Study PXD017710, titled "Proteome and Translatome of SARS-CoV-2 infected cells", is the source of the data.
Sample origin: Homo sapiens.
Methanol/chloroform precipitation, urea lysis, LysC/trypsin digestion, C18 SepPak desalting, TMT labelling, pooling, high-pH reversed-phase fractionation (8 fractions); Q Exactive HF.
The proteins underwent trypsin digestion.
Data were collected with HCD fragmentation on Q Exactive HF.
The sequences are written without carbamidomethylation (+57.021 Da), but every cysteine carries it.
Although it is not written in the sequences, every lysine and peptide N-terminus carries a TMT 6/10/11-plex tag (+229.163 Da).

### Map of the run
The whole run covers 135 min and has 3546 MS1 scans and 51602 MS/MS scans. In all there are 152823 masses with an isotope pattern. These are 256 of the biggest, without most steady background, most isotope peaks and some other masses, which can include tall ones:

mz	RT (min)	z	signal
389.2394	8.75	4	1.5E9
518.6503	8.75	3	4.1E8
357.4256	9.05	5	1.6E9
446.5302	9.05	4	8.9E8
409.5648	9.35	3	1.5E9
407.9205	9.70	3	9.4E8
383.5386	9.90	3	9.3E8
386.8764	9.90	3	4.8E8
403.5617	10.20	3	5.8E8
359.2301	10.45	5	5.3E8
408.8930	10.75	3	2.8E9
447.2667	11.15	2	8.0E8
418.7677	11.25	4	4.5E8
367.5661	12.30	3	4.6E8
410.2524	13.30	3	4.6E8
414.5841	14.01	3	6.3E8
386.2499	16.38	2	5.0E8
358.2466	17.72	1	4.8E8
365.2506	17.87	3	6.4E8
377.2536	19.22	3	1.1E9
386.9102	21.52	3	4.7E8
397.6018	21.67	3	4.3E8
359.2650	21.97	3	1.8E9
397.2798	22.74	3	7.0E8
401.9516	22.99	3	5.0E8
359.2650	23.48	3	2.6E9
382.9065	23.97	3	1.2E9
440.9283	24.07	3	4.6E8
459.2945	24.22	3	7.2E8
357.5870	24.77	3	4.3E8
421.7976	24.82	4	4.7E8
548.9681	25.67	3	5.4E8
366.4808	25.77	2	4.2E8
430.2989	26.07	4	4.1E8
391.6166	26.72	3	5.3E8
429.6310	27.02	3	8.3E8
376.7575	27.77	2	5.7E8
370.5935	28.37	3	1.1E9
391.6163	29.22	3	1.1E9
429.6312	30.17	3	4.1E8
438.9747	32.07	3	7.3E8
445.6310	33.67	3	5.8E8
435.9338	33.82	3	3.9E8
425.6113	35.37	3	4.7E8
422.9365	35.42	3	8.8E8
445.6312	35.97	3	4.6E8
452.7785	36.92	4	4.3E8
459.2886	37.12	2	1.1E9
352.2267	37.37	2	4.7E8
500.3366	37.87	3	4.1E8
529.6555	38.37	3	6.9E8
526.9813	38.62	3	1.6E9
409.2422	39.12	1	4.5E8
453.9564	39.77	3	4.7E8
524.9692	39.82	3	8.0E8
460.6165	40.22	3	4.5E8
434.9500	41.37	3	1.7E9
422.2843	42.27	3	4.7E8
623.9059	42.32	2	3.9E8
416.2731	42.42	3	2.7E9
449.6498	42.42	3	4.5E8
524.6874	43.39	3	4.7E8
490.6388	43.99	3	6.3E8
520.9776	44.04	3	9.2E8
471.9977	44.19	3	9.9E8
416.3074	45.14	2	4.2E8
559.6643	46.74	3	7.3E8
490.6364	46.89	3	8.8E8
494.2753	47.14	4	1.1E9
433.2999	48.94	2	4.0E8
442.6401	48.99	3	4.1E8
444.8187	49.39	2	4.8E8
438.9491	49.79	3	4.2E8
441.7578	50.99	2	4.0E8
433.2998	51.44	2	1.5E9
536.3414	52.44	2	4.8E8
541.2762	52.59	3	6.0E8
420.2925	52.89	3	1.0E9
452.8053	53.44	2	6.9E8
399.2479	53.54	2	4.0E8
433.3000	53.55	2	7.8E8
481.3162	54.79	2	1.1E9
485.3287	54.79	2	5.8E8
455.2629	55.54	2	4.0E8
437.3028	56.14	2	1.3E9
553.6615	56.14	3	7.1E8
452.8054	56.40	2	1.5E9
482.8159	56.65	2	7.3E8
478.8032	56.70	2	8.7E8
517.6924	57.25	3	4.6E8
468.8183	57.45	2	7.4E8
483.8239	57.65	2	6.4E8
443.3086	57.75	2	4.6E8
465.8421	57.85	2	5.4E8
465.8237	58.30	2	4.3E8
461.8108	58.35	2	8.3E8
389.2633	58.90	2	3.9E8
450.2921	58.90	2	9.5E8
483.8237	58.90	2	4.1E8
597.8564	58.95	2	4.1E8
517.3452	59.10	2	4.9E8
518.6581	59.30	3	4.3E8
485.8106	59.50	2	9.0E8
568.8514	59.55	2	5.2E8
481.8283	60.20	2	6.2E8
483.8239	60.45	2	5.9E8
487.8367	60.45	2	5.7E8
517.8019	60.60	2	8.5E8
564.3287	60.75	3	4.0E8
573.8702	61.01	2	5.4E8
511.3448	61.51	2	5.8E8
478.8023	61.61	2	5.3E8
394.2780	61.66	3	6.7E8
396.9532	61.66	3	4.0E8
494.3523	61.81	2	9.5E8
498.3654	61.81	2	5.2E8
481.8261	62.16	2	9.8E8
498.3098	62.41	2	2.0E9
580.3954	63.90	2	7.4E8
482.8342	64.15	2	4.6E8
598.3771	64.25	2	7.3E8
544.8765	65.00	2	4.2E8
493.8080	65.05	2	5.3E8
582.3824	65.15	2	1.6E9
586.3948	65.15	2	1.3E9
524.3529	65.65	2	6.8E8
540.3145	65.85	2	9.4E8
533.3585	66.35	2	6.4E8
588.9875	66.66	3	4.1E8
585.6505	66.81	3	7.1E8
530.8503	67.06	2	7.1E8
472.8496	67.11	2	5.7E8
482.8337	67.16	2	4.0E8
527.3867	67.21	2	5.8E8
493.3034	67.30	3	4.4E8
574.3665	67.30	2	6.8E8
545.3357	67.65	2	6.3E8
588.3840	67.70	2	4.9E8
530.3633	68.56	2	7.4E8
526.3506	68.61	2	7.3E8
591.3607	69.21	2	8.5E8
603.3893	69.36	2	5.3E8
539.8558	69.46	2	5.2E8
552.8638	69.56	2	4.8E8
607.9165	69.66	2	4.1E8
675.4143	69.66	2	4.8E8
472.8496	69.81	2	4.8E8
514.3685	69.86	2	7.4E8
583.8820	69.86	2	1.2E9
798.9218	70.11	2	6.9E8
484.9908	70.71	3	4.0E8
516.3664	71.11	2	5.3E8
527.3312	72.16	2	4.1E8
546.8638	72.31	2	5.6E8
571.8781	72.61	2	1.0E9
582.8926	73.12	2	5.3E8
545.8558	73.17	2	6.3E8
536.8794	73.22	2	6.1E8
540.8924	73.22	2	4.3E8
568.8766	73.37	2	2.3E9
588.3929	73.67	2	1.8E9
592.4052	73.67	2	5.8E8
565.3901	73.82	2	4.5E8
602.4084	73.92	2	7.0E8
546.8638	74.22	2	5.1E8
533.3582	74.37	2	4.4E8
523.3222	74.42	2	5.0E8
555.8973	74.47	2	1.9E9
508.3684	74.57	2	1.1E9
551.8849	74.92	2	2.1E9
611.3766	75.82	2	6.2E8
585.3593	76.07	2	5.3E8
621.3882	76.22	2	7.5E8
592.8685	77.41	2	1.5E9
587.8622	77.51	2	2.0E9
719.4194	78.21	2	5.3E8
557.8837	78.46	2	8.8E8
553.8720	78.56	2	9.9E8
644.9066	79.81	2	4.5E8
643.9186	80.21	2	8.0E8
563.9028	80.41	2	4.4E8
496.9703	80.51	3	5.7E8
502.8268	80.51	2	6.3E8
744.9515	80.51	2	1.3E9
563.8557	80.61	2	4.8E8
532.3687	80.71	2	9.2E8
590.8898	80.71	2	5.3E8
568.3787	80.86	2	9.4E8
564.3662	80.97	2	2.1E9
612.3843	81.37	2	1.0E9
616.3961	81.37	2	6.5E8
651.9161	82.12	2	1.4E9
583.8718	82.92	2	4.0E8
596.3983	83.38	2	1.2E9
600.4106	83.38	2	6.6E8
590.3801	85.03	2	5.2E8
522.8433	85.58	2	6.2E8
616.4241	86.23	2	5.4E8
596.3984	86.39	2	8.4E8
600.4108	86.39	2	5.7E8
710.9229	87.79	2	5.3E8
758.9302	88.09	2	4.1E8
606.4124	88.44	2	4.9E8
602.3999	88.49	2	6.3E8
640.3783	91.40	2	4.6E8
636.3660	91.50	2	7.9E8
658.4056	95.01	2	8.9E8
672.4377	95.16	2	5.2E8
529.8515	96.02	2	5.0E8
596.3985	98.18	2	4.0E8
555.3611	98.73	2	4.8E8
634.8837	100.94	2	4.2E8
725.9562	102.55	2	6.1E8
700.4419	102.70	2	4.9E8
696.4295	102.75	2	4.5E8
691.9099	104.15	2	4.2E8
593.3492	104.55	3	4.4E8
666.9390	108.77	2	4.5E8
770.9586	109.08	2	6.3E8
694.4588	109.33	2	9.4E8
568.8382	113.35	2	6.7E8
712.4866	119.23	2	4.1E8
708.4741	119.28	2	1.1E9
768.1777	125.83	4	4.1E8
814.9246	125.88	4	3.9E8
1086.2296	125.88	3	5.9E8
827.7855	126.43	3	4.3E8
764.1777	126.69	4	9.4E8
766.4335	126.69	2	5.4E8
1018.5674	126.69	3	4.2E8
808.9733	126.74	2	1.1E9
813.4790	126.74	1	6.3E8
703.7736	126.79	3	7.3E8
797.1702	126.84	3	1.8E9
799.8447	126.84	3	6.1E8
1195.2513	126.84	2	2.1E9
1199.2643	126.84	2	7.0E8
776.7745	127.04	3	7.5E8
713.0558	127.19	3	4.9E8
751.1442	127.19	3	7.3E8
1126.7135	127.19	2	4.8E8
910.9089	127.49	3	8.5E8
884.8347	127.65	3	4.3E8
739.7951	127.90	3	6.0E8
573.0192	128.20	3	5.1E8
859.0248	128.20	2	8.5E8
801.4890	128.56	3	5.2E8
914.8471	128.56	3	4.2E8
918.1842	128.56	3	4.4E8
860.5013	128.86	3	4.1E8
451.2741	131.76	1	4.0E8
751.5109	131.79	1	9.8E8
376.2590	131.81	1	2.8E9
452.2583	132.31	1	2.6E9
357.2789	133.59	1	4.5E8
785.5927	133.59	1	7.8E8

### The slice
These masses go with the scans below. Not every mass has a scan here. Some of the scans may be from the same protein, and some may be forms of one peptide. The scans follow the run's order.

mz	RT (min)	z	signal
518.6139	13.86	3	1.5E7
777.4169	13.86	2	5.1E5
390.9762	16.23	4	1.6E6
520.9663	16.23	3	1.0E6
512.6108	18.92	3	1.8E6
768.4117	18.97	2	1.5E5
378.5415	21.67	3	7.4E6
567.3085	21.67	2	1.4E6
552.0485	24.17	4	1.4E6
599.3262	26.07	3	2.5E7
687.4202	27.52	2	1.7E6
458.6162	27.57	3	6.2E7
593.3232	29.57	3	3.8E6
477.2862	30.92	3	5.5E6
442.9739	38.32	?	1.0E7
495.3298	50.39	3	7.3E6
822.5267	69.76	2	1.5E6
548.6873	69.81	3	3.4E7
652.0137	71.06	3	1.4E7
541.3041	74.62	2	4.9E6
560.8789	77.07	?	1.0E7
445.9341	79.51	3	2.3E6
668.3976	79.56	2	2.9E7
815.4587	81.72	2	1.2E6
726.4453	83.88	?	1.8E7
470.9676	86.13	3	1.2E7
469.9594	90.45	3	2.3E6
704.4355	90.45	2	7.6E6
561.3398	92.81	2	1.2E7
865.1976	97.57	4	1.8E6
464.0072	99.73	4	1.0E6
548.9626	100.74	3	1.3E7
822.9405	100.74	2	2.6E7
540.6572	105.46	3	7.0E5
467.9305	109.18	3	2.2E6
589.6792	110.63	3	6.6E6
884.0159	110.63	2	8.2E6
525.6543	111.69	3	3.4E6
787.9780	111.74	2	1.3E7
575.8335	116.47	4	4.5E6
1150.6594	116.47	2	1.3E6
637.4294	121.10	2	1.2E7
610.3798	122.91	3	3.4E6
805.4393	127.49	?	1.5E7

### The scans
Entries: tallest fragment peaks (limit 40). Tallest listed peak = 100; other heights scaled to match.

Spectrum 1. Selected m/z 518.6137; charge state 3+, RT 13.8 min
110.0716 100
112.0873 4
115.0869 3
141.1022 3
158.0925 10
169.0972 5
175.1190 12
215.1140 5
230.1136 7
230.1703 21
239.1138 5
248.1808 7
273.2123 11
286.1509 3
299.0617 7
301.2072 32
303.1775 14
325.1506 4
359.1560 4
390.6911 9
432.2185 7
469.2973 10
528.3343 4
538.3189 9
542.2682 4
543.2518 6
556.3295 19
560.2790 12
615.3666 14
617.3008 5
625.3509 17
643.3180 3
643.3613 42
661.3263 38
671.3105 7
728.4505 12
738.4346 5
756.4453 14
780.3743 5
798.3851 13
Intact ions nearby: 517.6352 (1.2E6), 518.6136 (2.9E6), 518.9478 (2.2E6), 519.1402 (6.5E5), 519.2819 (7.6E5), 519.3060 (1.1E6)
What it could be: {"APASSLHTQEAGR": "near certain"}
Source protein: Supervillin (SVIL, O95425)
Identified fragments:
imm H	110.0716
imm R-NH3	112.0873
internal PA-CO	141.1022
y1-NH3	158.0925
internal PA	169.0972
y1	175.1190
y2-NH3	215.1140
internal TQ	230.1136
intact tag	230.1703
internal HT	239.1138
a1	273.2123
y3-NH3	286.1509
b1	301.2072
y3	303.1775
internal TQE	359.1560
y7-H2O++	390.6911
y4	432.2185
b3	469.2973
a4	528.3343
b4-H2O	538.3189
y5-H2O	542.2682
y5-NH3	543.2518
b4	556.3295
y5	560.2790
a5	615.3666
b5-H2O	625.3509
y6-H2O	643.3180
b5	643.3613
y6	661.3263
a6	728.4505
b6-H2O	738.4346
b6	756.4453
y7-H2O	780.3743
y7	798.3851

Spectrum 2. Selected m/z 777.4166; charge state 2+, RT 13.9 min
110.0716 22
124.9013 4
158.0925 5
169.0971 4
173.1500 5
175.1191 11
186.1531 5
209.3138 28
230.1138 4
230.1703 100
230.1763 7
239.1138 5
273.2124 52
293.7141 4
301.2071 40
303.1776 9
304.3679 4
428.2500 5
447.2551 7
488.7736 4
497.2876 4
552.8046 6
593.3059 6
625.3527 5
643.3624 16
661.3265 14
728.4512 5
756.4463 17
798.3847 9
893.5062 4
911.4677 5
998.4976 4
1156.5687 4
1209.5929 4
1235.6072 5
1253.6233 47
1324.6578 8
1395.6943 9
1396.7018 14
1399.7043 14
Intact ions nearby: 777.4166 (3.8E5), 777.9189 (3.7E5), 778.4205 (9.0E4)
The same neutral mass as scan 1, at another charge and at about the same time. Recurring here: that scan's b1, b5, b6, y1, y3, y6 and y7.
What it could be: {"APASSLHTQEAGR": "near certain"}
Source protein: Supervillin (SVIL, O95425)
Identified fragments:
imm H	110.0716
y1-NH3	158.0925
internal PA	169.0971
y1	175.1191
internal TQ	230.1138
intact tag	230.1703
internal HT	239.1138
a1	273.2124
b1	301.2071
y3	303.1776
b7++	447.2551
b8-H2O++	488.7736
b9-H2O++	552.8046
internal PASSLH	593.3059
b5-H2O	625.3527
b5	643.3624
y6	661.3265
a6	728.4512
b6	756.4463
y7	798.3847
b7	893.5062
y8	911.4677
y9	998.4976
y11	1156.5687
y12-H2O	1235.6072
y12	1253.6233

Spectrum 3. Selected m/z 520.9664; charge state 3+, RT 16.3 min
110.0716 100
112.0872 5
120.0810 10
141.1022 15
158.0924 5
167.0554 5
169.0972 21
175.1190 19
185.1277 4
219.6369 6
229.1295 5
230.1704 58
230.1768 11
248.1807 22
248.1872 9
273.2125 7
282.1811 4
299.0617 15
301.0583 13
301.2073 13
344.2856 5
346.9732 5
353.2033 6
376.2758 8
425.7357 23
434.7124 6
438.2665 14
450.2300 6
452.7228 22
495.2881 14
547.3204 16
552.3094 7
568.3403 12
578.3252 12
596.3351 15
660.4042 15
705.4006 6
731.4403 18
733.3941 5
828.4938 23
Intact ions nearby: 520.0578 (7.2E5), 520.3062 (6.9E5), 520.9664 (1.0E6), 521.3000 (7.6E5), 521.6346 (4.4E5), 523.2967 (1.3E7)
What it could be: {"AHGTHPAISTLAR": "near certain"}
Source protein: Dedicator of cytokinesis protein 6 (DOCK6, Q96HP0)
Identified fragments:
imm H	110.0716
imm R-NH3	112.0872
internal PA-CO	141.1022
y1-NH3	158.0924
internal PA	169.0972
y1	175.1190
internal AI	185.1277
b2++	219.6369
y2-NH3	229.1295
intact tag	230.1704
a1	273.2125
internal PAI	282.1811
b1	301.2073
b2	438.2665
b3	495.2881
y5	547.3204
a4	568.3403
b4-H2O	578.3252
b4	596.3351
y6	660.4042
a5	705.4006
y7	731.4403
b5	733.3941
y8	828.4938

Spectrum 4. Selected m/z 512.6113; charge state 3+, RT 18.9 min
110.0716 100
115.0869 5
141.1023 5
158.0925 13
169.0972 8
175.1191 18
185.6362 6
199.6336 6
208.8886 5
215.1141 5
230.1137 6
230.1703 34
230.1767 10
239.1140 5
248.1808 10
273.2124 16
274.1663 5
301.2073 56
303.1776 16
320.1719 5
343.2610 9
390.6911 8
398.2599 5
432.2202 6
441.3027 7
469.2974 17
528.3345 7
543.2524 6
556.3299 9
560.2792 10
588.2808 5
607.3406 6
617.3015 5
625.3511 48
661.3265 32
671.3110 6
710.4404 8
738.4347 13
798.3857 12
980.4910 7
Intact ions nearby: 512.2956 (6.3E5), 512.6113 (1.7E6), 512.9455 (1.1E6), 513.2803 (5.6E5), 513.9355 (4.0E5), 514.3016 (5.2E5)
Against scan 2, the neutral mass is about 18.01 Da lighter. Shared peaks include that scan's b1, y1, y3, y6 and y7. Moved by the same mass: scan 2's b5 to 625.3511, b6 to 738.4347, y9 to 980.4910.
What it could be: {"APASS(-h2o)LHTQEAGR": "very likely"}
Source protein: Supervillin (SVIL, O95425)
Identified fragments:
imm H	110.0716
internal PA-CO	141.1023
y1-NH3	158.0925
internal PA	169.0972
y1	175.1191
y2-NH3	215.1141
internal TQ	230.1137
intact tag	230.1703
internal HT	239.1140
a1	273.2124
b1	301.2073
y3	303.1776
internal S(-h2o)LH	320.1719
y7-H2O++	390.6911
b2	398.2599
y4	432.2202
a3	441.3027
b3	469.2974
a4	528.3345
y5-NH3	543.2524
b4	556.3299
y5	560.2792
b5-H2O	607.3406
b5	625.3511
y6	661.3265
a6	710.4404
b6	738.4347
y7	798.3857
y9	980.4910

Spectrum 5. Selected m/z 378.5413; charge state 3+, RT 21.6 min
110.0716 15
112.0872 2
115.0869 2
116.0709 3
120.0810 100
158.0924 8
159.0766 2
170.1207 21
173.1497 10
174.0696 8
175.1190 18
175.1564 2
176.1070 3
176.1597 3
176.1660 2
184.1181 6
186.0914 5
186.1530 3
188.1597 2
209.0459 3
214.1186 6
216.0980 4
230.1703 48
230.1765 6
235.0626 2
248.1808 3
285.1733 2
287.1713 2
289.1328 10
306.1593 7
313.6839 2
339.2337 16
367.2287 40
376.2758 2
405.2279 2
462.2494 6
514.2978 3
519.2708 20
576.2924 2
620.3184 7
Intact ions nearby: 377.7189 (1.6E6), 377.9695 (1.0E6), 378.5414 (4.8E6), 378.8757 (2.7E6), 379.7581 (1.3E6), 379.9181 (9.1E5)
What it could be: {"HFTGGVMR": "near certain"}
Source protein: Lymphoid-specific helicase (HELLS, Q9NRZ9)
Identified fragments:
imm H	110.0716
imm R-NH3	112.0872
imm F	120.0810
y1-NH3	158.0924
internal TG	159.0766
y1	175.1190
b1++	184.1181
internal GGV	214.1186
internal TGG	216.0980
intact tag	230.1703
y2-NH3	289.1328
y2	306.1593
a1	339.2337
b1	367.2287
y3	405.2279
y4	462.2494
b2	514.2978
y5	519.2708
y6	620.3184

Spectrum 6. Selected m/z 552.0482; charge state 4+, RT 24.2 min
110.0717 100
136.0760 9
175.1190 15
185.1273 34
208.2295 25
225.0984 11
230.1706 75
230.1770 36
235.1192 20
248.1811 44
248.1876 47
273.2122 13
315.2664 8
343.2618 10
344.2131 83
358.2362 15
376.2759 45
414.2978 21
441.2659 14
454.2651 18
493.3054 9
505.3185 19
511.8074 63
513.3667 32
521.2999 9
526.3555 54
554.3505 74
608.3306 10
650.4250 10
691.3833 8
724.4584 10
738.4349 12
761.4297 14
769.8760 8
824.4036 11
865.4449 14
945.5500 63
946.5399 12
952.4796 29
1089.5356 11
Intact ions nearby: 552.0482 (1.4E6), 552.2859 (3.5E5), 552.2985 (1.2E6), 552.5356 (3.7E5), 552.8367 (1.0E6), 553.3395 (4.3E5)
What it could be: {"GGPILGASPHHSSSGEEK": "near certain"}
Source protein: Rab11 family-interacting protein 5 (RAB11FIP5, Q9BXF6)
Identified fragments:
imm H	110.0717
intact tag	230.1706
b2	344.2131
y1	376.2759
b3	441.2659
y2	505.3185
a4	526.3555
b4	554.3505
y4	691.3833
b6	724.4584
y13++	769.8760
y6	865.4449
y7	952.4796
y8	1089.5356

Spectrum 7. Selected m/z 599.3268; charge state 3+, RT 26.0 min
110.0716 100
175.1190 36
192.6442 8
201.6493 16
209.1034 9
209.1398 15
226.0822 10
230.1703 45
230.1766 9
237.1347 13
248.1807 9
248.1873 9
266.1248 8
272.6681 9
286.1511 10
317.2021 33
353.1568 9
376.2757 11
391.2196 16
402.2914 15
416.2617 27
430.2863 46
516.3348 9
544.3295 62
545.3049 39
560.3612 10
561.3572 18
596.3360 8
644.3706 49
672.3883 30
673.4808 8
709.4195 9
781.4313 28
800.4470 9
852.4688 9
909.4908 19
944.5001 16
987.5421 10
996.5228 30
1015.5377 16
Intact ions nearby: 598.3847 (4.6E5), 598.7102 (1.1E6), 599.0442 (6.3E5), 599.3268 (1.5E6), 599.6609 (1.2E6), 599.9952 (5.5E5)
What it could be: {"SINQQSGAHVELQR": "near certain"}
Source protein: Far upstream element-binding protein 3 (FUBP3, Q96I24)
Identified fragments:
imm H	110.0716
y1	175.1190
internal AH	209.1034
internal HV-CO	209.1398
intact tag	230.1703
internal HV	237.1347
internal GAH	266.1248
y2-NH3	286.1511
b1	317.2021
internal SGAH	353.1568
y6++	391.2196
a2	402.2914
y3	416.2617
b2	430.2863
a3	516.3348
b3	544.3295
y4	545.3049
y5	644.3706
b4	672.3883
y6	781.4313
b5	800.4470
y7	852.4688
y8	909.4908
b7	944.5001
a8	987.5421
y9	996.5228
b8	1015.5377

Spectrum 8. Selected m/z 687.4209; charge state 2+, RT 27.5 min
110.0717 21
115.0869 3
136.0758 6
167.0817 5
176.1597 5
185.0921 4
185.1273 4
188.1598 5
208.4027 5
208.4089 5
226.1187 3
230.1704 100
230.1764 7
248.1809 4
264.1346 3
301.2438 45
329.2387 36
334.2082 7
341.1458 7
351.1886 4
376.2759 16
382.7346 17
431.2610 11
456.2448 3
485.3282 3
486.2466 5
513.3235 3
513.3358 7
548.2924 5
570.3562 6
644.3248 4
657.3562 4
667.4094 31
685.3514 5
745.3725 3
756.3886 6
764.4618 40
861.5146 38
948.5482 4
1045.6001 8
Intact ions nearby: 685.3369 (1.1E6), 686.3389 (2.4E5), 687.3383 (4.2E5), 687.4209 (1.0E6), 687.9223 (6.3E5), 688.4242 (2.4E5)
What it could be: {"VPSPPPGHK": "near certain"}
Source protein: DNA topoisomerase 1 (TOP1, P11387)
Identified fragments:
imm H	110.0717
internal PS-H2O	167.0817
internal PS	185.0921
intact tag	230.1704
a1	301.2438
b1	329.2387
y4++	334.2082
y1	376.2759
y5++	382.7346
y6++	431.2610
a3	485.3282
internal PPPGH	486.2466
b3	513.3235
y2	513.3358
y3	570.3562
y4	667.4094
y5	764.4618
y7	948.5482
y8	1045.6001

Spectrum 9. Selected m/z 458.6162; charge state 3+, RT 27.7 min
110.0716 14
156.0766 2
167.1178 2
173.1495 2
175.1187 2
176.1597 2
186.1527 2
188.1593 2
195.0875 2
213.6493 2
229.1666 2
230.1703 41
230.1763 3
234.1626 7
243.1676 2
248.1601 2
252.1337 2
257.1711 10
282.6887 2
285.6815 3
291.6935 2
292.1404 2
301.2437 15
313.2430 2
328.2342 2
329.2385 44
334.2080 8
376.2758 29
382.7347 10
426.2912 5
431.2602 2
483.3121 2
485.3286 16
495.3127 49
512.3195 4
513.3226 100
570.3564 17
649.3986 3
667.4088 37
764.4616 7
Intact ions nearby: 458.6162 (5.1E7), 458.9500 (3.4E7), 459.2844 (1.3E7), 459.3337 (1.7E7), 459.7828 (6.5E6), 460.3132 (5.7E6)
The same neutral mass as scan 8, at another charge and at about the same time. The peaks in common include that scan's b3, y1, y3, y4, y4++, y5, y5++ and y6++.
What it could be: {"VPSPPPGHK": "near certain"}
Source protein: DNA topoisomerase 1 (TOP1, P11387)
Identified fragments:
imm H	110.0716
internal GH	195.0875
intact tag	230.1703
internal PPG	252.1337
y2++	257.1711
y3++	285.6815
internal PGH	292.1404
a1	301.2437
b1	329.2385
y4++	334.2080
y1	376.2758
y5++	382.7347
b2	426.2912
y6++	431.2602
a3	485.3286
b3-H2O	495.3127
b3	513.3226
y3	570.3564
y4-H2O	649.3986
y4	667.4088
y5	764.4616

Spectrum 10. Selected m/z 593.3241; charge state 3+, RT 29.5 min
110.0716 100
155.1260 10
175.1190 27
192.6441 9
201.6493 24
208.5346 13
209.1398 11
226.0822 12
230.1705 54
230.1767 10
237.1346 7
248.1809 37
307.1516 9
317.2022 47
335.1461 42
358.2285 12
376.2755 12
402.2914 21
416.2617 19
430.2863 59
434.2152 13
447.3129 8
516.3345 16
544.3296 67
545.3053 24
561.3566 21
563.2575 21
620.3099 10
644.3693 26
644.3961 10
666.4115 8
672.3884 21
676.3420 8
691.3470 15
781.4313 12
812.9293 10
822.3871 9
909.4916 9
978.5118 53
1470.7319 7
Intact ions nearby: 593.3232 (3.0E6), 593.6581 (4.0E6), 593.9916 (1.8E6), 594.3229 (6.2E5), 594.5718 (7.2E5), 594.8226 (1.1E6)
Relative to scan 7, this peptide measures about 18.01 Da lighter. Shared peaks include scan 7's b3, b4, y1, y3, y4, y5, y6 and y8. Shifted by that mass: scan 7's y9 to 978.5118.
What it could be: {"SINQQS(-h2o)GAHVELQR": "very likely"}
Source protein: Far upstream element-binding protein 3 (FUBP3, Q96I24)
Identified fragments:
imm H	110.0716
y1	175.1190
internal HV-CO	209.1398
intact tag	230.1705
internal HV	237.1346
b1	317.2022
internal S(-h2o)GAH	335.1461
a2	402.2914
y3	416.2617
b2	430.2863
a3	516.3345
b3	544.3296
y4	545.3053
y5	644.3693
a4	644.3961
b4	672.3884
y6	781.4313
y8	909.4916
y9	978.5118

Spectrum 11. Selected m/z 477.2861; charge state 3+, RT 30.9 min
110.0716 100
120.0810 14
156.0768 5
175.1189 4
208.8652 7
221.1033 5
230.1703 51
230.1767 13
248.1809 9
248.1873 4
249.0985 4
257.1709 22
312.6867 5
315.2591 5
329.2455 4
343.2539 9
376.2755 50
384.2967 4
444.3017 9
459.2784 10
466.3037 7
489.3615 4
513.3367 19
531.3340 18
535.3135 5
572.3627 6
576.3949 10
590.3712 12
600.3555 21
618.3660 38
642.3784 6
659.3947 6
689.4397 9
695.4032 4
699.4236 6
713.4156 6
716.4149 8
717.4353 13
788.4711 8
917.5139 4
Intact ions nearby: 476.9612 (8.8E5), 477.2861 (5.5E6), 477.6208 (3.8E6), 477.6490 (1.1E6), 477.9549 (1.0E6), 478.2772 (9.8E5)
What it could be: {"LTSSVAEHK": "near certain"}
Source protein: Supervillin (SVIL, O95425)
Identified fragments:
imm H	110.0716
intact tag	230.1703
y2++	257.1709
y3-H2O++	312.6867
a1	315.2591
b1	343.2539
y1	376.2755
b2	444.3017
y2	513.3367
b3	531.3340
a4	590.3712
b4-H2O	600.3555
b4	618.3660
y3	642.3784
a5	689.4397
y4-H2O	695.4032
b5-H2O	699.4236
y4	713.4156
b5	717.4353
b6	788.4711
b7	917.5139

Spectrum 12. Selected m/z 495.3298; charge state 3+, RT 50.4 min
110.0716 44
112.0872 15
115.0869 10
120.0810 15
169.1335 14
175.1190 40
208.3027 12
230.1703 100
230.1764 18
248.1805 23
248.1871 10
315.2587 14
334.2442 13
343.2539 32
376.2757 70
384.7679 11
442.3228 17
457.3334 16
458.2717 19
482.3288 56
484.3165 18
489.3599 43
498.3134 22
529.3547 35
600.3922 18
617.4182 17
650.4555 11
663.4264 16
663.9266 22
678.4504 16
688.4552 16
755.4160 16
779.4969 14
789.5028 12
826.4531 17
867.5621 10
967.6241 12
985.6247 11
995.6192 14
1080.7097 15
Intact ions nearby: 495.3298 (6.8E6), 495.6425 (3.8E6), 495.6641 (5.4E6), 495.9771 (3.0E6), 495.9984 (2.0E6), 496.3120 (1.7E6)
What it could be: {"LRPVTAQLK": "near certain"}
Source protein: Dedicator of cytokinesis protein 6 (DOCK6, Q96HP0)
Identified fragments:
imm R-NH3	112.0872
intact tag	230.1703
a1	315.2587
b1	343.2539
y1	376.2757
b2-NH3	482.3288
y2	489.3599
b7++	498.3134
y3-NH3	600.3922
y3	617.4182
b4-NH3	678.4504
y4	688.4552
b5-NH3	779.4969
y5	789.5028
b6	867.5621
a7	967.6241
y7	985.6247
b7	995.6192

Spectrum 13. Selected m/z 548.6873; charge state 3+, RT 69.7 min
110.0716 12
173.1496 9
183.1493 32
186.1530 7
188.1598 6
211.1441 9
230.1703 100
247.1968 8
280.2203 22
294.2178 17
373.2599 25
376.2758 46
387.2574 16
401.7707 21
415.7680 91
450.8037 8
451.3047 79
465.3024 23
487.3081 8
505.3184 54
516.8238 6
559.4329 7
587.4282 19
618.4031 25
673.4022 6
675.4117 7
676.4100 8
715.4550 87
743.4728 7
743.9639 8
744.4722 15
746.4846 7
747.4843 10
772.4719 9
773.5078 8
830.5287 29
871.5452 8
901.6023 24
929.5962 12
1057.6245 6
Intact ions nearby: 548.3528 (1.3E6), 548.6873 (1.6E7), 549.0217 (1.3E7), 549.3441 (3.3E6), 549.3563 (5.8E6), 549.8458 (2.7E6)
What it could be: {"KWGVPIEK": "near certain"}
Source protein: DNA topoisomerase 1 (TOP1, P11387)
Identified fragments:
internal PI-CO	183.1493
internal PI	211.1441
intact tag	230.1703
b1++	294.2178
y1	376.2758
b2++	387.2574
b3++	415.7680
b4++	465.3024
y2-H2O	487.3081
y2	505.3184
a1	559.4329
b1	587.4282
y3	618.4031
y4	715.4550
b2	773.5078
b3	830.5287
y6	871.5452
a4	901.6023
b4	929.5962
y7	1057.6245

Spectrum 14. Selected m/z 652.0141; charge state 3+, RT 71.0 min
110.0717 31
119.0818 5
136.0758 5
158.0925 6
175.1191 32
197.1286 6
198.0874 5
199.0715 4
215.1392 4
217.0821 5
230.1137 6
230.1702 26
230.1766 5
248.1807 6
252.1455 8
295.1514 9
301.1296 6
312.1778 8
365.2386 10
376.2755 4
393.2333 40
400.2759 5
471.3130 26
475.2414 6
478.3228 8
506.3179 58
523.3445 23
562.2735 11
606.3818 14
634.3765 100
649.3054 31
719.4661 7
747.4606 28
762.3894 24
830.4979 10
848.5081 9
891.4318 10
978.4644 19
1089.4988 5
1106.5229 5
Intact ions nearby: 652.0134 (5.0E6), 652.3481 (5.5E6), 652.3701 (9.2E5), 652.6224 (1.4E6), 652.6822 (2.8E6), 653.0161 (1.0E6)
What it could be: {"YLQLTQSELSSYHR": "near certain"}
Source protein: Tetratricopeptide repeat protein 9C (TTC9C, Q8N5M4)
Identified fragments:
imm H	110.0717
imm Y	136.0758
y1-NH3	158.0925
y1	175.1191
internal LT-H2O	197.1286
internal SE-H2O	199.0715
internal LT	215.1392
internal SE	217.0821
internal TQ	230.1137
intact tag	230.1702
y2-NH3	295.1514
internal YH	301.1296
y2	312.1778
a1	365.2386
b1	393.2333
y3	475.2414
a2	478.3228
b2	506.3179
y4	562.2735
a3	606.3818
b3	634.3765
y5	649.3054
a4	719.4661
b4	747.4606
y6	762.3894
b5-H2O	830.4979
b5	848.5081
y7	891.4318
y8	978.4644
y9-NH3	1089.4988
y9	1106.5229

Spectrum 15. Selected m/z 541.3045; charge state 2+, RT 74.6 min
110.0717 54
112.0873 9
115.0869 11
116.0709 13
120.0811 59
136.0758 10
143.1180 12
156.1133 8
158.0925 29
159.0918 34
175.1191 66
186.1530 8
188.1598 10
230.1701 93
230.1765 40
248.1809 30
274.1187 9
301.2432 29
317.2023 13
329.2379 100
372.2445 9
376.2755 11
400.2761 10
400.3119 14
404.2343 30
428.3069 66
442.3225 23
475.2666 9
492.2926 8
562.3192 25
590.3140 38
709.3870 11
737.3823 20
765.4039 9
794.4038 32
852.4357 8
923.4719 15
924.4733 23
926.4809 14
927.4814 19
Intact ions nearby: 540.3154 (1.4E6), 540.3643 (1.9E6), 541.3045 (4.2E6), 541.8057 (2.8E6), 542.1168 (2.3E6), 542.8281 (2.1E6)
What it could be: {"SSWFGLR": "near certain"}
Source protein: Rab11 family-interacting protein 5 (RAB11FIP5, Q9BXF6)
Identified fragments:
imm R-NH3	112.0873
imm F	120.0811
y1-NH3	158.0925
imm W	159.0918
y1	175.1191
intact tag	230.1701
b1	317.2023
b2	404.2343
y4-NH3	475.2666
y4	492.2926
a3	562.3192
b3	590.3140
a4	709.3870
b4	737.3823
y6	765.4039
b5	794.4038

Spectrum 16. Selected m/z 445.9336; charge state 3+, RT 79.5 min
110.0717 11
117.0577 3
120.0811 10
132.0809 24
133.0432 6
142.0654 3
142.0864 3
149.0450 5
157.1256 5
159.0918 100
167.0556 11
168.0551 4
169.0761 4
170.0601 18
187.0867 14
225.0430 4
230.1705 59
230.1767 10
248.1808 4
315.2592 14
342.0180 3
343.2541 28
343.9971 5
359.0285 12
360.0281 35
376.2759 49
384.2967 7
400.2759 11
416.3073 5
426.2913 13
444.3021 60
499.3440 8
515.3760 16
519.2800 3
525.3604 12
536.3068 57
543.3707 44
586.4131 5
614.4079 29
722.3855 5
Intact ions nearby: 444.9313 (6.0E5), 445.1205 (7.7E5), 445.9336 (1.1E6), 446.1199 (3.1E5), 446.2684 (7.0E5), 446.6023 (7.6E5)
What it could be: {"ITVAWCK": "near certain"}
Source protein: DNA topoisomerase 1 (TOP1, P11387)
Identified fragments:
imm C(cam)	133.0432
imm W	159.0918
intact tag	230.1705
a1	315.2592
b1	343.2541
y1	376.2759
a2	416.3073
b2-H2O	426.2913
b2	444.3021
a3	515.3760
y2-NH3	519.2800
b3-H2O	525.3604
y2	536.3068
b3	543.3707
a4	586.4131
b4	614.4079
y3	722.3855

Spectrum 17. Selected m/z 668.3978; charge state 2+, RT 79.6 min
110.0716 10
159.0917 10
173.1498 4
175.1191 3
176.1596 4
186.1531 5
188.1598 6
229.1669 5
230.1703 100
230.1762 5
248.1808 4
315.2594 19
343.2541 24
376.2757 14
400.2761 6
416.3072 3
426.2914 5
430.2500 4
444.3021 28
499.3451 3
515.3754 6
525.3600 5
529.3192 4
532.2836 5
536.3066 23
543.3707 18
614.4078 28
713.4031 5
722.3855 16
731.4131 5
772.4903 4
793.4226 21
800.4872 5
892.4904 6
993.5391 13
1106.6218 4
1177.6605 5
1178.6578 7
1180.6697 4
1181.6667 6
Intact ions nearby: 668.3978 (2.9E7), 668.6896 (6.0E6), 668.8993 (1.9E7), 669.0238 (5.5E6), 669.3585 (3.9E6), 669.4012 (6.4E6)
The same neutral mass as scan 16, at another charge and at about the same time. Recurring here: that scan's b1, b2, b3, b4, y1, y2 and y3.
What it could be: {"ITVAWCK": "near certain"}
Source protein: DNA topoisomerase 1 (TOP1, P11387)
Identified fragments:
imm W	159.0917
intact tag	230.1703
a1	315.2594
b1	343.2541
y1	376.2757
a2	416.3072
b2-H2O	426.2914
b2	444.3021
a3	515.3754
b3-H2O	525.3600
y2	536.3066
b3	543.3707
b4	614.4078
y3	722.3855
a5	772.4903
y4	793.4226
b5	800.4872
y5	892.4904
y6	993.5391

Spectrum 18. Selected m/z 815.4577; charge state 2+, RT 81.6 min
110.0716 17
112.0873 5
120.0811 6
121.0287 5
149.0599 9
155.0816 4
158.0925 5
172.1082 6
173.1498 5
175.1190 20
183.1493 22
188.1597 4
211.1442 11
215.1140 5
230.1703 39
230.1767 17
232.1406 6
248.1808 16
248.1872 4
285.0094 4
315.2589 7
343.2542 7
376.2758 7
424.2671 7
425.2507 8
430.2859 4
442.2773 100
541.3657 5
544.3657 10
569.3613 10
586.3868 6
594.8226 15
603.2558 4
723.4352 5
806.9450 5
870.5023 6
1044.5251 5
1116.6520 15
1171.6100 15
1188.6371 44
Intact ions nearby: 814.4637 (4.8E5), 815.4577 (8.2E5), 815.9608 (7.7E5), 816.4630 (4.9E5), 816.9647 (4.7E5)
What it could be: {"LSRPGFWDPIGR": "near certain"}
Source protein: Acyl-CoA-binding domain-containing protein 5 (ACBD5, Q5T8D3)
Identified fragments:
imm R-NH3	112.0873
imm F	120.0811
internal PG	155.0816
y1-NH3	158.0925
y1	175.1190
internal PI-CO	183.1493
internal PI	211.1442
y2-NH3	215.1140
intact tag	230.1703
y2	232.1406
a1	315.2589
b1	343.2542
y4-H2O	424.2671
y4-NH3	425.2507
b2	430.2859
y4	442.2773
b3-NH3	569.3613
b3	586.3868
b8++	594.8226
internal PGFWD	603.2558
b5-NH3	723.4352
parent-NH3++	806.9450
b6-NH3	870.5023
y9	1044.5251
b8-NH3	1171.6100
b8	1188.6371

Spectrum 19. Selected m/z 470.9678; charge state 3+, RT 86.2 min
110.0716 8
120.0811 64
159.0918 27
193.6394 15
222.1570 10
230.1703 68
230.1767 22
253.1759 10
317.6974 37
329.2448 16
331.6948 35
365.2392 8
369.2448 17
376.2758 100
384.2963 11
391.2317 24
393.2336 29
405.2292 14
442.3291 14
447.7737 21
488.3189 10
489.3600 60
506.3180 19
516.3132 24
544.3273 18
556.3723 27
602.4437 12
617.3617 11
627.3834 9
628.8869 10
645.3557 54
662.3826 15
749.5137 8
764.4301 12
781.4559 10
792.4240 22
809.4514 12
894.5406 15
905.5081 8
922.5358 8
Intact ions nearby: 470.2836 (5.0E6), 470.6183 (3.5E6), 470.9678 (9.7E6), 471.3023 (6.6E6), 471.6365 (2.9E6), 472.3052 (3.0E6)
What it could be: {"RFEFLLK": "near certain"}
Source protein: SWI/SNF-related matrix-associated actin-dependent regulator of chromatin subfamily A member 1 (SMARCA1, P28370)
Identified fragments:
imm F	120.0811
b1++	193.6394
intact tag	230.1703
b3++	331.6948
y1	376.2758
b4++	405.2292
y2	489.3600
b2-NH3	516.3132
y3	602.4437
b3-NH3	645.3557
b3	662.3826
y4	749.5137
a4	781.4559
b4-NH3	792.4240
b4	809.4514
a5	894.5406
b5-NH3	905.5081
b5	922.5358

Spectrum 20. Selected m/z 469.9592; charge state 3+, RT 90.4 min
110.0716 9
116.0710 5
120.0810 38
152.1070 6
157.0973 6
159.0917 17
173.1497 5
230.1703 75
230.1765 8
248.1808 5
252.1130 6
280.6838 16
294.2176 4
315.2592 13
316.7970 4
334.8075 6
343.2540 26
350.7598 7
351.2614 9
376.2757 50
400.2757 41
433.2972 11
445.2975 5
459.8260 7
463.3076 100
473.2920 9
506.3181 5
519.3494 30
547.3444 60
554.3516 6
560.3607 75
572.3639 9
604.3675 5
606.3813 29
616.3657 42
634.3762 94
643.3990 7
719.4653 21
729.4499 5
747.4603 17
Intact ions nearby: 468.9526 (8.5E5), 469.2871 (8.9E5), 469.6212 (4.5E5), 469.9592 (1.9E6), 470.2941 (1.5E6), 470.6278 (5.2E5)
What it could be: {"LGFSLTPSK": "near certain"}
Source protein: Coilin (COIL, P38432)
Identified fragments:
imm F	120.0810
intact tag	230.1703
y3++	280.6838
a1	315.2592
b1	343.2540
y1	376.2757
b2	400.2757
y2-H2O	445.2975
y2	463.3076
a3	519.3494
b3	547.3444
y3	560.3607
a4	606.3813
b4-H2O	616.3657
b4	634.3762
y4-H2O	643.3990
a5	719.4653
b5-H2O	729.4499
b5	747.4603

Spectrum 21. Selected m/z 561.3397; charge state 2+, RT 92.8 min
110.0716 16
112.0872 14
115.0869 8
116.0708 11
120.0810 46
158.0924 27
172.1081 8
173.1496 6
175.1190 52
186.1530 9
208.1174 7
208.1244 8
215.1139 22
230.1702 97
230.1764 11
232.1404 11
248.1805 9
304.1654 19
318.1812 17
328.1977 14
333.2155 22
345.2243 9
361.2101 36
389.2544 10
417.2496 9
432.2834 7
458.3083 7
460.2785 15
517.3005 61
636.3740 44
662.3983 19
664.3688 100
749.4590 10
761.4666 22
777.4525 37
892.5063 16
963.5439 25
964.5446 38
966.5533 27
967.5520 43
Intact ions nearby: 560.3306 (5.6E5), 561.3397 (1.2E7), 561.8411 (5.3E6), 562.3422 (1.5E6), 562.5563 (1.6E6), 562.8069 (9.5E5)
What it could be: {"MVGFIIGR": "near certain"}
Source protein: Far upstream element-binding protein 3 (FUBP3, Q96I24) (or a close relative)
Identified fragments:
imm R-NH3	112.0872
imm F	120.0810
y1-NH3	158.0924
y1	175.1190
y2-NH3	215.1139
intact tag	230.1702
y2	232.1404
internal VGF	304.1654
internal GFI	318.1812
y3-NH3	328.1977
a1	333.2155
y3	345.2243
b1	361.2101
internal VGFI	417.2496
a2	432.2834
y4	458.3083
b2	460.2785
b3	517.3005
a4	636.3740
y6	662.3983
b4	664.3688
a5	749.4590
y7	761.4666
b5	777.4525

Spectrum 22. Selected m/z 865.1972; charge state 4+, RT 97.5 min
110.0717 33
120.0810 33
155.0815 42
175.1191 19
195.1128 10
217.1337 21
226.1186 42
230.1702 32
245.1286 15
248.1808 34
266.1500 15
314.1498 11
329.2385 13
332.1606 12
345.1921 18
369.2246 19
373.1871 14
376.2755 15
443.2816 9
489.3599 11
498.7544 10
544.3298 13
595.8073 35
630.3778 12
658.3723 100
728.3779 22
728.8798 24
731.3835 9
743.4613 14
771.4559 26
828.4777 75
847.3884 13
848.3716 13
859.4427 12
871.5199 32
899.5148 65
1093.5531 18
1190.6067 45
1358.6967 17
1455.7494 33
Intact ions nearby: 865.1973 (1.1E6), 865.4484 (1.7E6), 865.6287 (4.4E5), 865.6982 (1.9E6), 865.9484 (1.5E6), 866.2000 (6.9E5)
What it could be: {"VGGTNLGAPGAFGQSPFSQPPAPPHQNTFPPR": "near certain"}
Source protein: Far upstream element-binding protein 3 (FUBP3, Q96I24)
Identified fragments:
imm H	110.0717
imm F	120.0810
internal PG	155.0815
y1	175.1191
internal PP	195.1128
internal PF-CO	217.1337
internal QP	226.1186
intact tag	230.1702
internal PF	245.1286
internal PPA	266.1500
internal SPF-H2O	314.1498
b1	329.2385
internal SPF	332.1606
y3	369.2246
internal PGAF	373.1871
b3	443.2816
y8++	498.7544
b4	544.3298
y10++	595.8073
a5	630.3778
b5	658.3723
y13++	728.3779
y13++ isotope	728.8798
y6	731.3835
a6	743.4613
b6	771.4559
b7	828.4777
y7	859.4427
a8	871.5199
b8	899.5148
y9	1093.5531
y10	1190.6067
y12	1358.6967
y13	1455.7494

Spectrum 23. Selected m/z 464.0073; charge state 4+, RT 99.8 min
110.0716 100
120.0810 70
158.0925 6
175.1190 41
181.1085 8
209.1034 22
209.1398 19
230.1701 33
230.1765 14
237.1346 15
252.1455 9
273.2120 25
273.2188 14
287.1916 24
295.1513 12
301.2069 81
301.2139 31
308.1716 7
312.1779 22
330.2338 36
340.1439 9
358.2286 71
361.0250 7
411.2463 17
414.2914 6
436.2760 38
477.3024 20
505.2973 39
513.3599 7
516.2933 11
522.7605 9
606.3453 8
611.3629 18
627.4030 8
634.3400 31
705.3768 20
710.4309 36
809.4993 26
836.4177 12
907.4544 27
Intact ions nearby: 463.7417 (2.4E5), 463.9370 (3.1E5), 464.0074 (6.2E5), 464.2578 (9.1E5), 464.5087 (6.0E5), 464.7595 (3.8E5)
What it could be: {"GAFEAMAHVVSLVHR": "near certain"}
Source protein: Dedicator of cytokinesis protein 6 (DOCK6, Q96HP0)
Identified fragments:
imm H	110.0716
imm F	120.0810
y1-NH3	158.0925
y1	175.1190
internal AH-CO	181.1085
internal AH	209.1034
internal HV-CO	209.1398
intact tag	230.1701
internal HV	237.1346
b1	287.1916
y2-NH3	295.1513
internal AHV	308.1716
y2	312.1779
a2	330.2338
internal MAH	340.1439
b2	358.2286
y3	411.2463
a3	477.3024
b3	505.2973
b8++	522.7605
a4	606.3453
y5	611.3629
b4	634.3400
b5	705.3768
y6	710.4309
y7	809.4993
b6	836.4177
b7	907.4544

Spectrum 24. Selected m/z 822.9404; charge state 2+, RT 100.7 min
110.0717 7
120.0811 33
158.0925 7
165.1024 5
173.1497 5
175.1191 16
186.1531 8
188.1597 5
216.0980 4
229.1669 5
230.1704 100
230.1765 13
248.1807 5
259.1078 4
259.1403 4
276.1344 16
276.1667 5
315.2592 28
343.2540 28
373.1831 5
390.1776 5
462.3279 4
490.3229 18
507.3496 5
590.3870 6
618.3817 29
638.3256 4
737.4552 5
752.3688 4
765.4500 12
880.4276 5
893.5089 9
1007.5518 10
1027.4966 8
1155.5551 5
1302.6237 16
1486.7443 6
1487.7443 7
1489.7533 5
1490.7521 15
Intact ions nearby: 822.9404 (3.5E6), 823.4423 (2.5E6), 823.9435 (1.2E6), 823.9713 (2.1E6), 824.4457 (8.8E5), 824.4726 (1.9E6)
What it could be: {"IFQFQNFTNTR": "near certain"}
Source protein: Pre-rRNA-processing protein TSR1 homolog (TSR1, Q2NL82)
Identified fragments:
imm F	120.0811
y1-NH3	158.0925
y1	175.1191
internal TN	216.0980
intact tag	230.1704
y2-NH3	259.1403
internal FQ	276.1344
y2	276.1667
a1	315.2592
b1	343.2540
y3-NH3	373.1831
internal FQN	390.1776
a2	462.3279
b2	490.3229
a3	590.3870
b3	618.3817
y5	638.3256
a4	737.4552
y6	752.3688
b4	765.4500
y7	880.4276
b5	893.5089
b6	1007.5518
y8	1027.4966
y9	1155.5551
y10	1302.6237

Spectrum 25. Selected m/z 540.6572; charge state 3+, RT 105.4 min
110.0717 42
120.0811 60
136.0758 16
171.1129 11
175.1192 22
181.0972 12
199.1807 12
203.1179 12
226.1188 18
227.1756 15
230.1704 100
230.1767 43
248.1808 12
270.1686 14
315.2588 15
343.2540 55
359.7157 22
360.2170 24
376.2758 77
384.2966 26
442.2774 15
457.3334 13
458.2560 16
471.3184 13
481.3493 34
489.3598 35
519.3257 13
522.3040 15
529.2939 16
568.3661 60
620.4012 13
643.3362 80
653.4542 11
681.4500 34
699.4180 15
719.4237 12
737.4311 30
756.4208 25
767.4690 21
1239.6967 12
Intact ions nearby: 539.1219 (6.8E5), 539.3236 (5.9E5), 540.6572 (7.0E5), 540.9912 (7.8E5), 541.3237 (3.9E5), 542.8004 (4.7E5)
What it could be: {"LPQLMAPTPPGLR": "near certain"}
Source protein: Dedicator of cytokinesis protein 6 (DOCK6, Q96HP0)
Identified fragments:
y1	175.1192
intact tag	230.1704
y5++	270.1686
a1	315.2588
b1	343.2540
y7-H2O++	360.2170
y4	442.2774
y5-NH3	522.3040
b3	568.3661
a4	653.4542
b4	681.4500
y7-H2O	719.4237
y7	737.4311

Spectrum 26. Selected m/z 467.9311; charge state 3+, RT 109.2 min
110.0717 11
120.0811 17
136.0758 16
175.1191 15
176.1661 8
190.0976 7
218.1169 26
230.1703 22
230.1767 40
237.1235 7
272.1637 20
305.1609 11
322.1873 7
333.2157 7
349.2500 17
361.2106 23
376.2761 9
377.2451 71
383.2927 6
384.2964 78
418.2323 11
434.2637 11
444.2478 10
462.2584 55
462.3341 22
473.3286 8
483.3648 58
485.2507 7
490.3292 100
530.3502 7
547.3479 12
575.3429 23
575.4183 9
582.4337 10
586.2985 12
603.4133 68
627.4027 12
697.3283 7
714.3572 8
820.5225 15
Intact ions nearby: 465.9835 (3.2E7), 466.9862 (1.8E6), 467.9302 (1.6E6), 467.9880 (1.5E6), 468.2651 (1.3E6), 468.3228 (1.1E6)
What it could be: {"MTILQTYFR": "near certain"}
Source protein: V-type proton ATPase subunit G 1 (ATP6V1G1, O75348)
Identified fragments:
imm F	120.0811
imm Y	136.0758
y1	175.1191
intact tag	230.1703
y2-NH3	305.1609
y2	322.1873
a1	333.2157
b1	361.2106
a2	434.2637
b2-H2O	444.2478
b2	462.2584
y3	485.2507
a3	547.3479
b3	575.3429
y4	586.2985
y5-NH3	697.3283
y5	714.3572

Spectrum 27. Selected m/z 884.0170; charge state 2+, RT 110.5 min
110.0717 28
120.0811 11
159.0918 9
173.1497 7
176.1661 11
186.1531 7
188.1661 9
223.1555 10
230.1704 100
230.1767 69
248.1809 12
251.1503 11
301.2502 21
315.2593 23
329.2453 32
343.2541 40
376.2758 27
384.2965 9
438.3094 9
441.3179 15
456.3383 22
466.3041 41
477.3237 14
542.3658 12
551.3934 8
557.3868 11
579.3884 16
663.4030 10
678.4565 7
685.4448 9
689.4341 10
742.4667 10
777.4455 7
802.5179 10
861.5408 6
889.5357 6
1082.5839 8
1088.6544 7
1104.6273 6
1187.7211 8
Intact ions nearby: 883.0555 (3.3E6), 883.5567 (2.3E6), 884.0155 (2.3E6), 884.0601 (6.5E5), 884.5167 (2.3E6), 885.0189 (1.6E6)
What it could be: {"LLTQGFTNWTK": "near certain"}
Source protein: SWI/SNF-related matrix-associated actin-dependent regulator of chromatin subfamily A member 1 (SMARCA1, P28370)
Identified fragments:
imm F	120.0811
imm W	159.0918
intact tag	230.1704
a1	315.2593
b1	343.2541
y1	376.2758
b2	456.3383
y2	477.3237
b3	557.3868
y3	663.4030
b4	685.4448
b5	742.4667
y4	777.4455
a6	861.5408
b6	889.5357
y7	1082.5839
b8	1104.6273

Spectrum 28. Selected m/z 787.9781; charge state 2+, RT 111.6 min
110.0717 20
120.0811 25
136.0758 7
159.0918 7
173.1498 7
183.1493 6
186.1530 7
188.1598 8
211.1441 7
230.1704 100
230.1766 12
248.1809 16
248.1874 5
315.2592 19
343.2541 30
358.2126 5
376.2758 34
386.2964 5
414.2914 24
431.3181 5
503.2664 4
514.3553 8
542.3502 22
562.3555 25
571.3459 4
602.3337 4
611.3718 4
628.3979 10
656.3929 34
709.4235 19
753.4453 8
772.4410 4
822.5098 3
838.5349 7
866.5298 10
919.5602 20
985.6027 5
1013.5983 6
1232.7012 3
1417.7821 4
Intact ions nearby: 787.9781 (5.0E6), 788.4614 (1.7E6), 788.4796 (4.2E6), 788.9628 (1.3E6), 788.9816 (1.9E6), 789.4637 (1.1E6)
What it could be: {"LAQNPLFWK": "near certain"}
Source protein: Protein Hikeshi (HIKESHI, Q53FT3)
Identified fragments:
imm F	120.0811
imm W	159.0918
internal PL-CO	183.1493
internal PL	211.1441
intact tag	230.1704
a1	315.2592
b1	343.2541
internal PLF	358.2126
y1	376.2758
a2	386.2964
b2	414.2914
a3	514.3553
b3	542.3502
y2	562.3555
a4	628.3979
b4	656.3929
y3	709.4235
b5	753.4453
y4	822.5098
a6	838.5349
b6	866.5298
y5	919.5602
a7	985.6027
b7	1013.5983
y8	1232.7012

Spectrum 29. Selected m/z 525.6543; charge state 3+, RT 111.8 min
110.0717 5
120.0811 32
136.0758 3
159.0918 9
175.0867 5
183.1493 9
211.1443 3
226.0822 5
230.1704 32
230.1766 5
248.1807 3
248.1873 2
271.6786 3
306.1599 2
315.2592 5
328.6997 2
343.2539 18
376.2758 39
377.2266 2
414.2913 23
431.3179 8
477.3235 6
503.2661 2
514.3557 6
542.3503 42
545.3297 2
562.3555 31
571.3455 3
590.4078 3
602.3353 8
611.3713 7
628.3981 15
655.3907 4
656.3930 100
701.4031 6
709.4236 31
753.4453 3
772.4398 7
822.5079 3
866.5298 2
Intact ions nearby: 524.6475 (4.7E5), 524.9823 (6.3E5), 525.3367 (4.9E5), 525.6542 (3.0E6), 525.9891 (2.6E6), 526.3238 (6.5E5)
The same neutral mass as scan 28, in a different charge state and at about the same time. Shared peaks include scan 28's b3, b4, b5, b6, y1, y2, y3 and y4.
What it could be: {"LAQNPLFWK": "near certain"}
Source protein: Protein Hikeshi (HIKESHI, Q53FT3)
Identified fragments:
imm F	120.0811
imm W	159.0918
internal PL-CO	183.1493
internal PL	211.1443
intact tag	230.1704
a1	315.2592
b1	343.2539
y1	376.2758
b2	414.2913
a3	514.3557
b3	542.3503
y2-NH3	545.3297
y2	562.3555
a4	628.3981
b4	656.3930
y3	709.4236
b5	753.4453
y4	822.5079
b6	866.5298

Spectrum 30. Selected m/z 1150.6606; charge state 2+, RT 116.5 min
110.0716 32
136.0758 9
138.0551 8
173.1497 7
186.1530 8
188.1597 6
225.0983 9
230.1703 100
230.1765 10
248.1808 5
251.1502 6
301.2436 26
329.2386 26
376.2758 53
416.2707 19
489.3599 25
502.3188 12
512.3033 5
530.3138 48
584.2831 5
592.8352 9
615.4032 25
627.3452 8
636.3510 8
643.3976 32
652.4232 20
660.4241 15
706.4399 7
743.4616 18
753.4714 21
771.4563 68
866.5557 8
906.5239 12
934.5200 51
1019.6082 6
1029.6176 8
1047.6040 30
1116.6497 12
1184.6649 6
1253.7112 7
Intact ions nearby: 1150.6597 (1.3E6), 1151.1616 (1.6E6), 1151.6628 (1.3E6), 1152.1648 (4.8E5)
What it could be: {"VSNLQYLHSYLTYIK": "near certain"}
Source protein: Signal recognition particle subunit SRP68 (SRP68, Q9UHB9)
Identified fragments:
imm H	110.0716
imm Y	136.0758
internal HS	225.0983
intact tag	230.1703
internal LH	251.1502
a1	301.2436
b1	329.2386
y1	376.2758
b2	416.2707
y2	489.3599
a3	502.3188
b3-H2O	512.3033
b3	530.3138
b8++	592.8352
a4	615.4032
b9-H2O++	627.3452
b9++	636.3510
b4	643.3976
y3	652.4232
a5	743.4616
y4	753.4714
b5	771.4563
y5	866.5557
a6	906.5239
b6	934.5200
a7	1019.6082
y6	1029.6176
b7	1047.6040
y7	1116.6497
b8	1184.6649
y8	1253.7112

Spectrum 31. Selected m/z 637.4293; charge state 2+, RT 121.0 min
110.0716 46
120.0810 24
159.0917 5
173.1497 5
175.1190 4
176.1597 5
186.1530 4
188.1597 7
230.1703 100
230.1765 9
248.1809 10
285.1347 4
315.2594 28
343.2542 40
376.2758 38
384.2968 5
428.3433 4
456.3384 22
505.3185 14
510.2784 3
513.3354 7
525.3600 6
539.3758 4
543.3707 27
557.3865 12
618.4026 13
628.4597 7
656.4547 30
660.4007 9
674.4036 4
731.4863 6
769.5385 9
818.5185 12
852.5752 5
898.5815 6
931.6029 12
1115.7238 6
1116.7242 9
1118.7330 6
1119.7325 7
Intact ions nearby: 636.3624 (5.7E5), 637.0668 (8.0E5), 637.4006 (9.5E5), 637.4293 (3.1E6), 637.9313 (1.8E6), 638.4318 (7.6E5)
What it could be: {"LISLIEK": "toss-up", "LLSLLEK": "long shot"}
Source protein: SWI/SNF-related matrix-associated actin-dependent regulator of chromatin subfamily A member 1 (SMARCA1, P28370) (or a close relative)
Identified fragments (top candidate):
intact tag	230.1703
a1	315.2594
b1	343.2542
y1	376.2758
a2	428.3433
b2	456.3384
y2	505.3185
b3-H2O	525.3600
b3	543.3707
y3	618.4026
a4	628.4597
b4	656.4547
y4	731.4863
b5	769.5385
y5	818.5185
b6	898.5815
y6	931.6029

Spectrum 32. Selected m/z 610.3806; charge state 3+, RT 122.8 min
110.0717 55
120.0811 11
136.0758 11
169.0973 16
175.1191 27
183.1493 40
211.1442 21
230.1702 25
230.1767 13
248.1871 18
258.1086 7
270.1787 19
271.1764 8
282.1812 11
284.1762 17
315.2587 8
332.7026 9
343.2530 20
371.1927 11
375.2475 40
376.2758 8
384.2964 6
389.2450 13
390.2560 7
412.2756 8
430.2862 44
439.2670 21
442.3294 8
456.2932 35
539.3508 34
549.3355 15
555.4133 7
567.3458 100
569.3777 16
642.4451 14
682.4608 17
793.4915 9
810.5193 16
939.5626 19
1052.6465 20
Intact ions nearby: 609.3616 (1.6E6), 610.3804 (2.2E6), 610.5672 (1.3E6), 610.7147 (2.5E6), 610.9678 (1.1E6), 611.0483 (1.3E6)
What it could be: {"LSHPLLEQLLPALR": "near certain"}
Source protein: Condensin-2 complex subunit G2 (NCAPG2, Q86XI2)
Identified fragments:
imm H	110.0717
internal PA	169.0973
y1	175.1191
internal PL-CO	183.1493
internal PL	211.1442
intact tag	230.1702
internal EQ	258.1086
y2-NH3	271.1764
internal LPA	282.1812
b3++	284.1762
a1	315.2587
b4++	332.7026
b1	343.2530
internal LEQ	371.1927
b5++	389.2450
b2-H2O	412.2756
b2	430.2862
y4-NH3	439.2670
y4	456.2932
a3	539.3508
b3-H2O	549.3355
b3	567.3458
y5	569.3777
y6	682.4608
y7-NH3	793.4915
y7	810.5193
y8	939.5626
y9	1052.6465

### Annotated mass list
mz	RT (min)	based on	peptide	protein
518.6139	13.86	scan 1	APASSLHTQEAGR	SVIL
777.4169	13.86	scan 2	APASSLHTQEAGR	SVIL
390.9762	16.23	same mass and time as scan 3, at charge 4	AHGTHPAISTLAR	DOCK6
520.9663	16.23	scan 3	AHGTHPAISTLAR	DOCK6
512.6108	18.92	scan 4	APASS(-h2o)LHTQEAGR	SVIL
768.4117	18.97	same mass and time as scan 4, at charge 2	APASS(-h2o)LHTQEAGR	SVIL
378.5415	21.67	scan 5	HFTGGVMR	HELLS
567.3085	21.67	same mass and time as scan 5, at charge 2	HFTGGVMR	HELLS
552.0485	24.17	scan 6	GGPILGASPHHSSSGEEK	RAB11FIP5
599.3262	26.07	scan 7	SINQQSGAHVELQR	FUBP3
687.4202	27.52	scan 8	VPSPPPGHK	TOP1
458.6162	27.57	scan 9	VPSPPPGHK	TOP1
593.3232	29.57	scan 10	SINQQS(-h2o)GAHVELQR	FUBP3
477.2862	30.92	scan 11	LTSSVAEHK	SVIL
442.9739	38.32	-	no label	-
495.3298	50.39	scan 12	LRPVTAQLK	DOCK6
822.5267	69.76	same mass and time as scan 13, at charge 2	KWGVPIEK	TOP1
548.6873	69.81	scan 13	KWGVPIEK	TOP1
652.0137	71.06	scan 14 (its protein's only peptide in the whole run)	YLQLTQSELSSYHR	TTC9C (rests on one peptide)
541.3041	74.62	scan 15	SSWFGLR	RAB11FIP5
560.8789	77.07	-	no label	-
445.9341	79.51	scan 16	ITVAWCK	TOP1
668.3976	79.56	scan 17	ITVAWCK	TOP1
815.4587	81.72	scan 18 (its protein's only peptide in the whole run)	LSRPGFWDPIGR	ACBD5 (rests on one peptide)
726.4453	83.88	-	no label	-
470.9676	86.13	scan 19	RFEFLLK	SMARCA1
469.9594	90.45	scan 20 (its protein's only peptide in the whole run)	LGFSLTPSK	COIL (rests on one peptide)
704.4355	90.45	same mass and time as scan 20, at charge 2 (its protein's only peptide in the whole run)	LGFSLTPSK	COIL (rests on one peptide)
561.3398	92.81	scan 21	MVGFIIGR	FUBP3 (or a close relative)
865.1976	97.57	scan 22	VGGTNLGAPGAFGQSPFSQPPAPPHQNTFPPR	FUBP3
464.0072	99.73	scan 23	GAFEAMAHVVSLVHR	DOCK6
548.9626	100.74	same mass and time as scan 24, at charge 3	IFQFQNFTNTR	TSR1
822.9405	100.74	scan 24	IFQFQNFTNTR	TSR1
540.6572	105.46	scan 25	LPQLMAPTPPGLR	DOCK6
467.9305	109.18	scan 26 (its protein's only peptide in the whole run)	MTILQTYFR	ATP6V1G1 (rests on one peptide)
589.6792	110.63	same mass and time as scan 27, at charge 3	LLTQGFTNWTK	SMARCA1
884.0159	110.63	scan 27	LLTQGFTNWTK	SMARCA1
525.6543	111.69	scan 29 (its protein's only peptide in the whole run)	LAQNPLFWK	HIKESHI (rests on one peptide)
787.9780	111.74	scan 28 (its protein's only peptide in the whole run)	LAQNPLFWK	HIKESHI (rests on one peptide)
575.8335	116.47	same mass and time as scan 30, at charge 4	VSNLQYLHSYLTYIK	SRP68
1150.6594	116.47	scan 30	VSNLQYLHSYLTYIK	SRP68
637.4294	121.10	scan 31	LISLIEK (I or L uncertain)	SMARCA1 (or a close relative)
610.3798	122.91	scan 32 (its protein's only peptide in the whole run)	LSHPLLEQLLPALR	NCAPG2 (rests on one peptide)
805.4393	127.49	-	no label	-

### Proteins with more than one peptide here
- Scans 1, 2, 4 and 11: 2 peptides of Supervillin (SVIL, O95425). These scans cover residues 1155-1167 and 1341-1349 of its 2214 residues.
- Scans 3, 12, 23 and 25: 4 peptides of Dedicator of cytokinesis protein 6 (DOCK6, Q96HP0). These scans cover residues 311-323, 489-497, 803-817 and 2022-2034 of its 2047 residues.
- Scans 6 and 15: 2 peptides of Rab11 family-interacting protein 5 (RAB11FIP5, Q9BXF6). These scans cover residues 487-504 and 507-513 of its 653 residues.
- Scans 7, 10, 21 and 22: 3 peptides of Far upstream element-binding protein 3 (FUBP3, Q96I24). These scans cover residues 88-95, 379-392 and 425-456 of its 572 residues. 1 of the peptides could also come from a close relative.
- Scans 8, 9, 13, 16 and 17: 3 peptides of DNA topoisomerase 1 (TOP1, P11387). These scans cover residues 392-400 and 728-742 of its 765 residues.
- Scans 19, 27 and 31: 3 peptides of SWI/SNF-related matrix-associated actin-dependent regulator of chromatin subfamily A member 1 (SMARCA1, P28370). These scans cover residues 94-100, 840-850 and 1007-1013 of its 1042 residues. 1 of the peptides could also come from a close relative.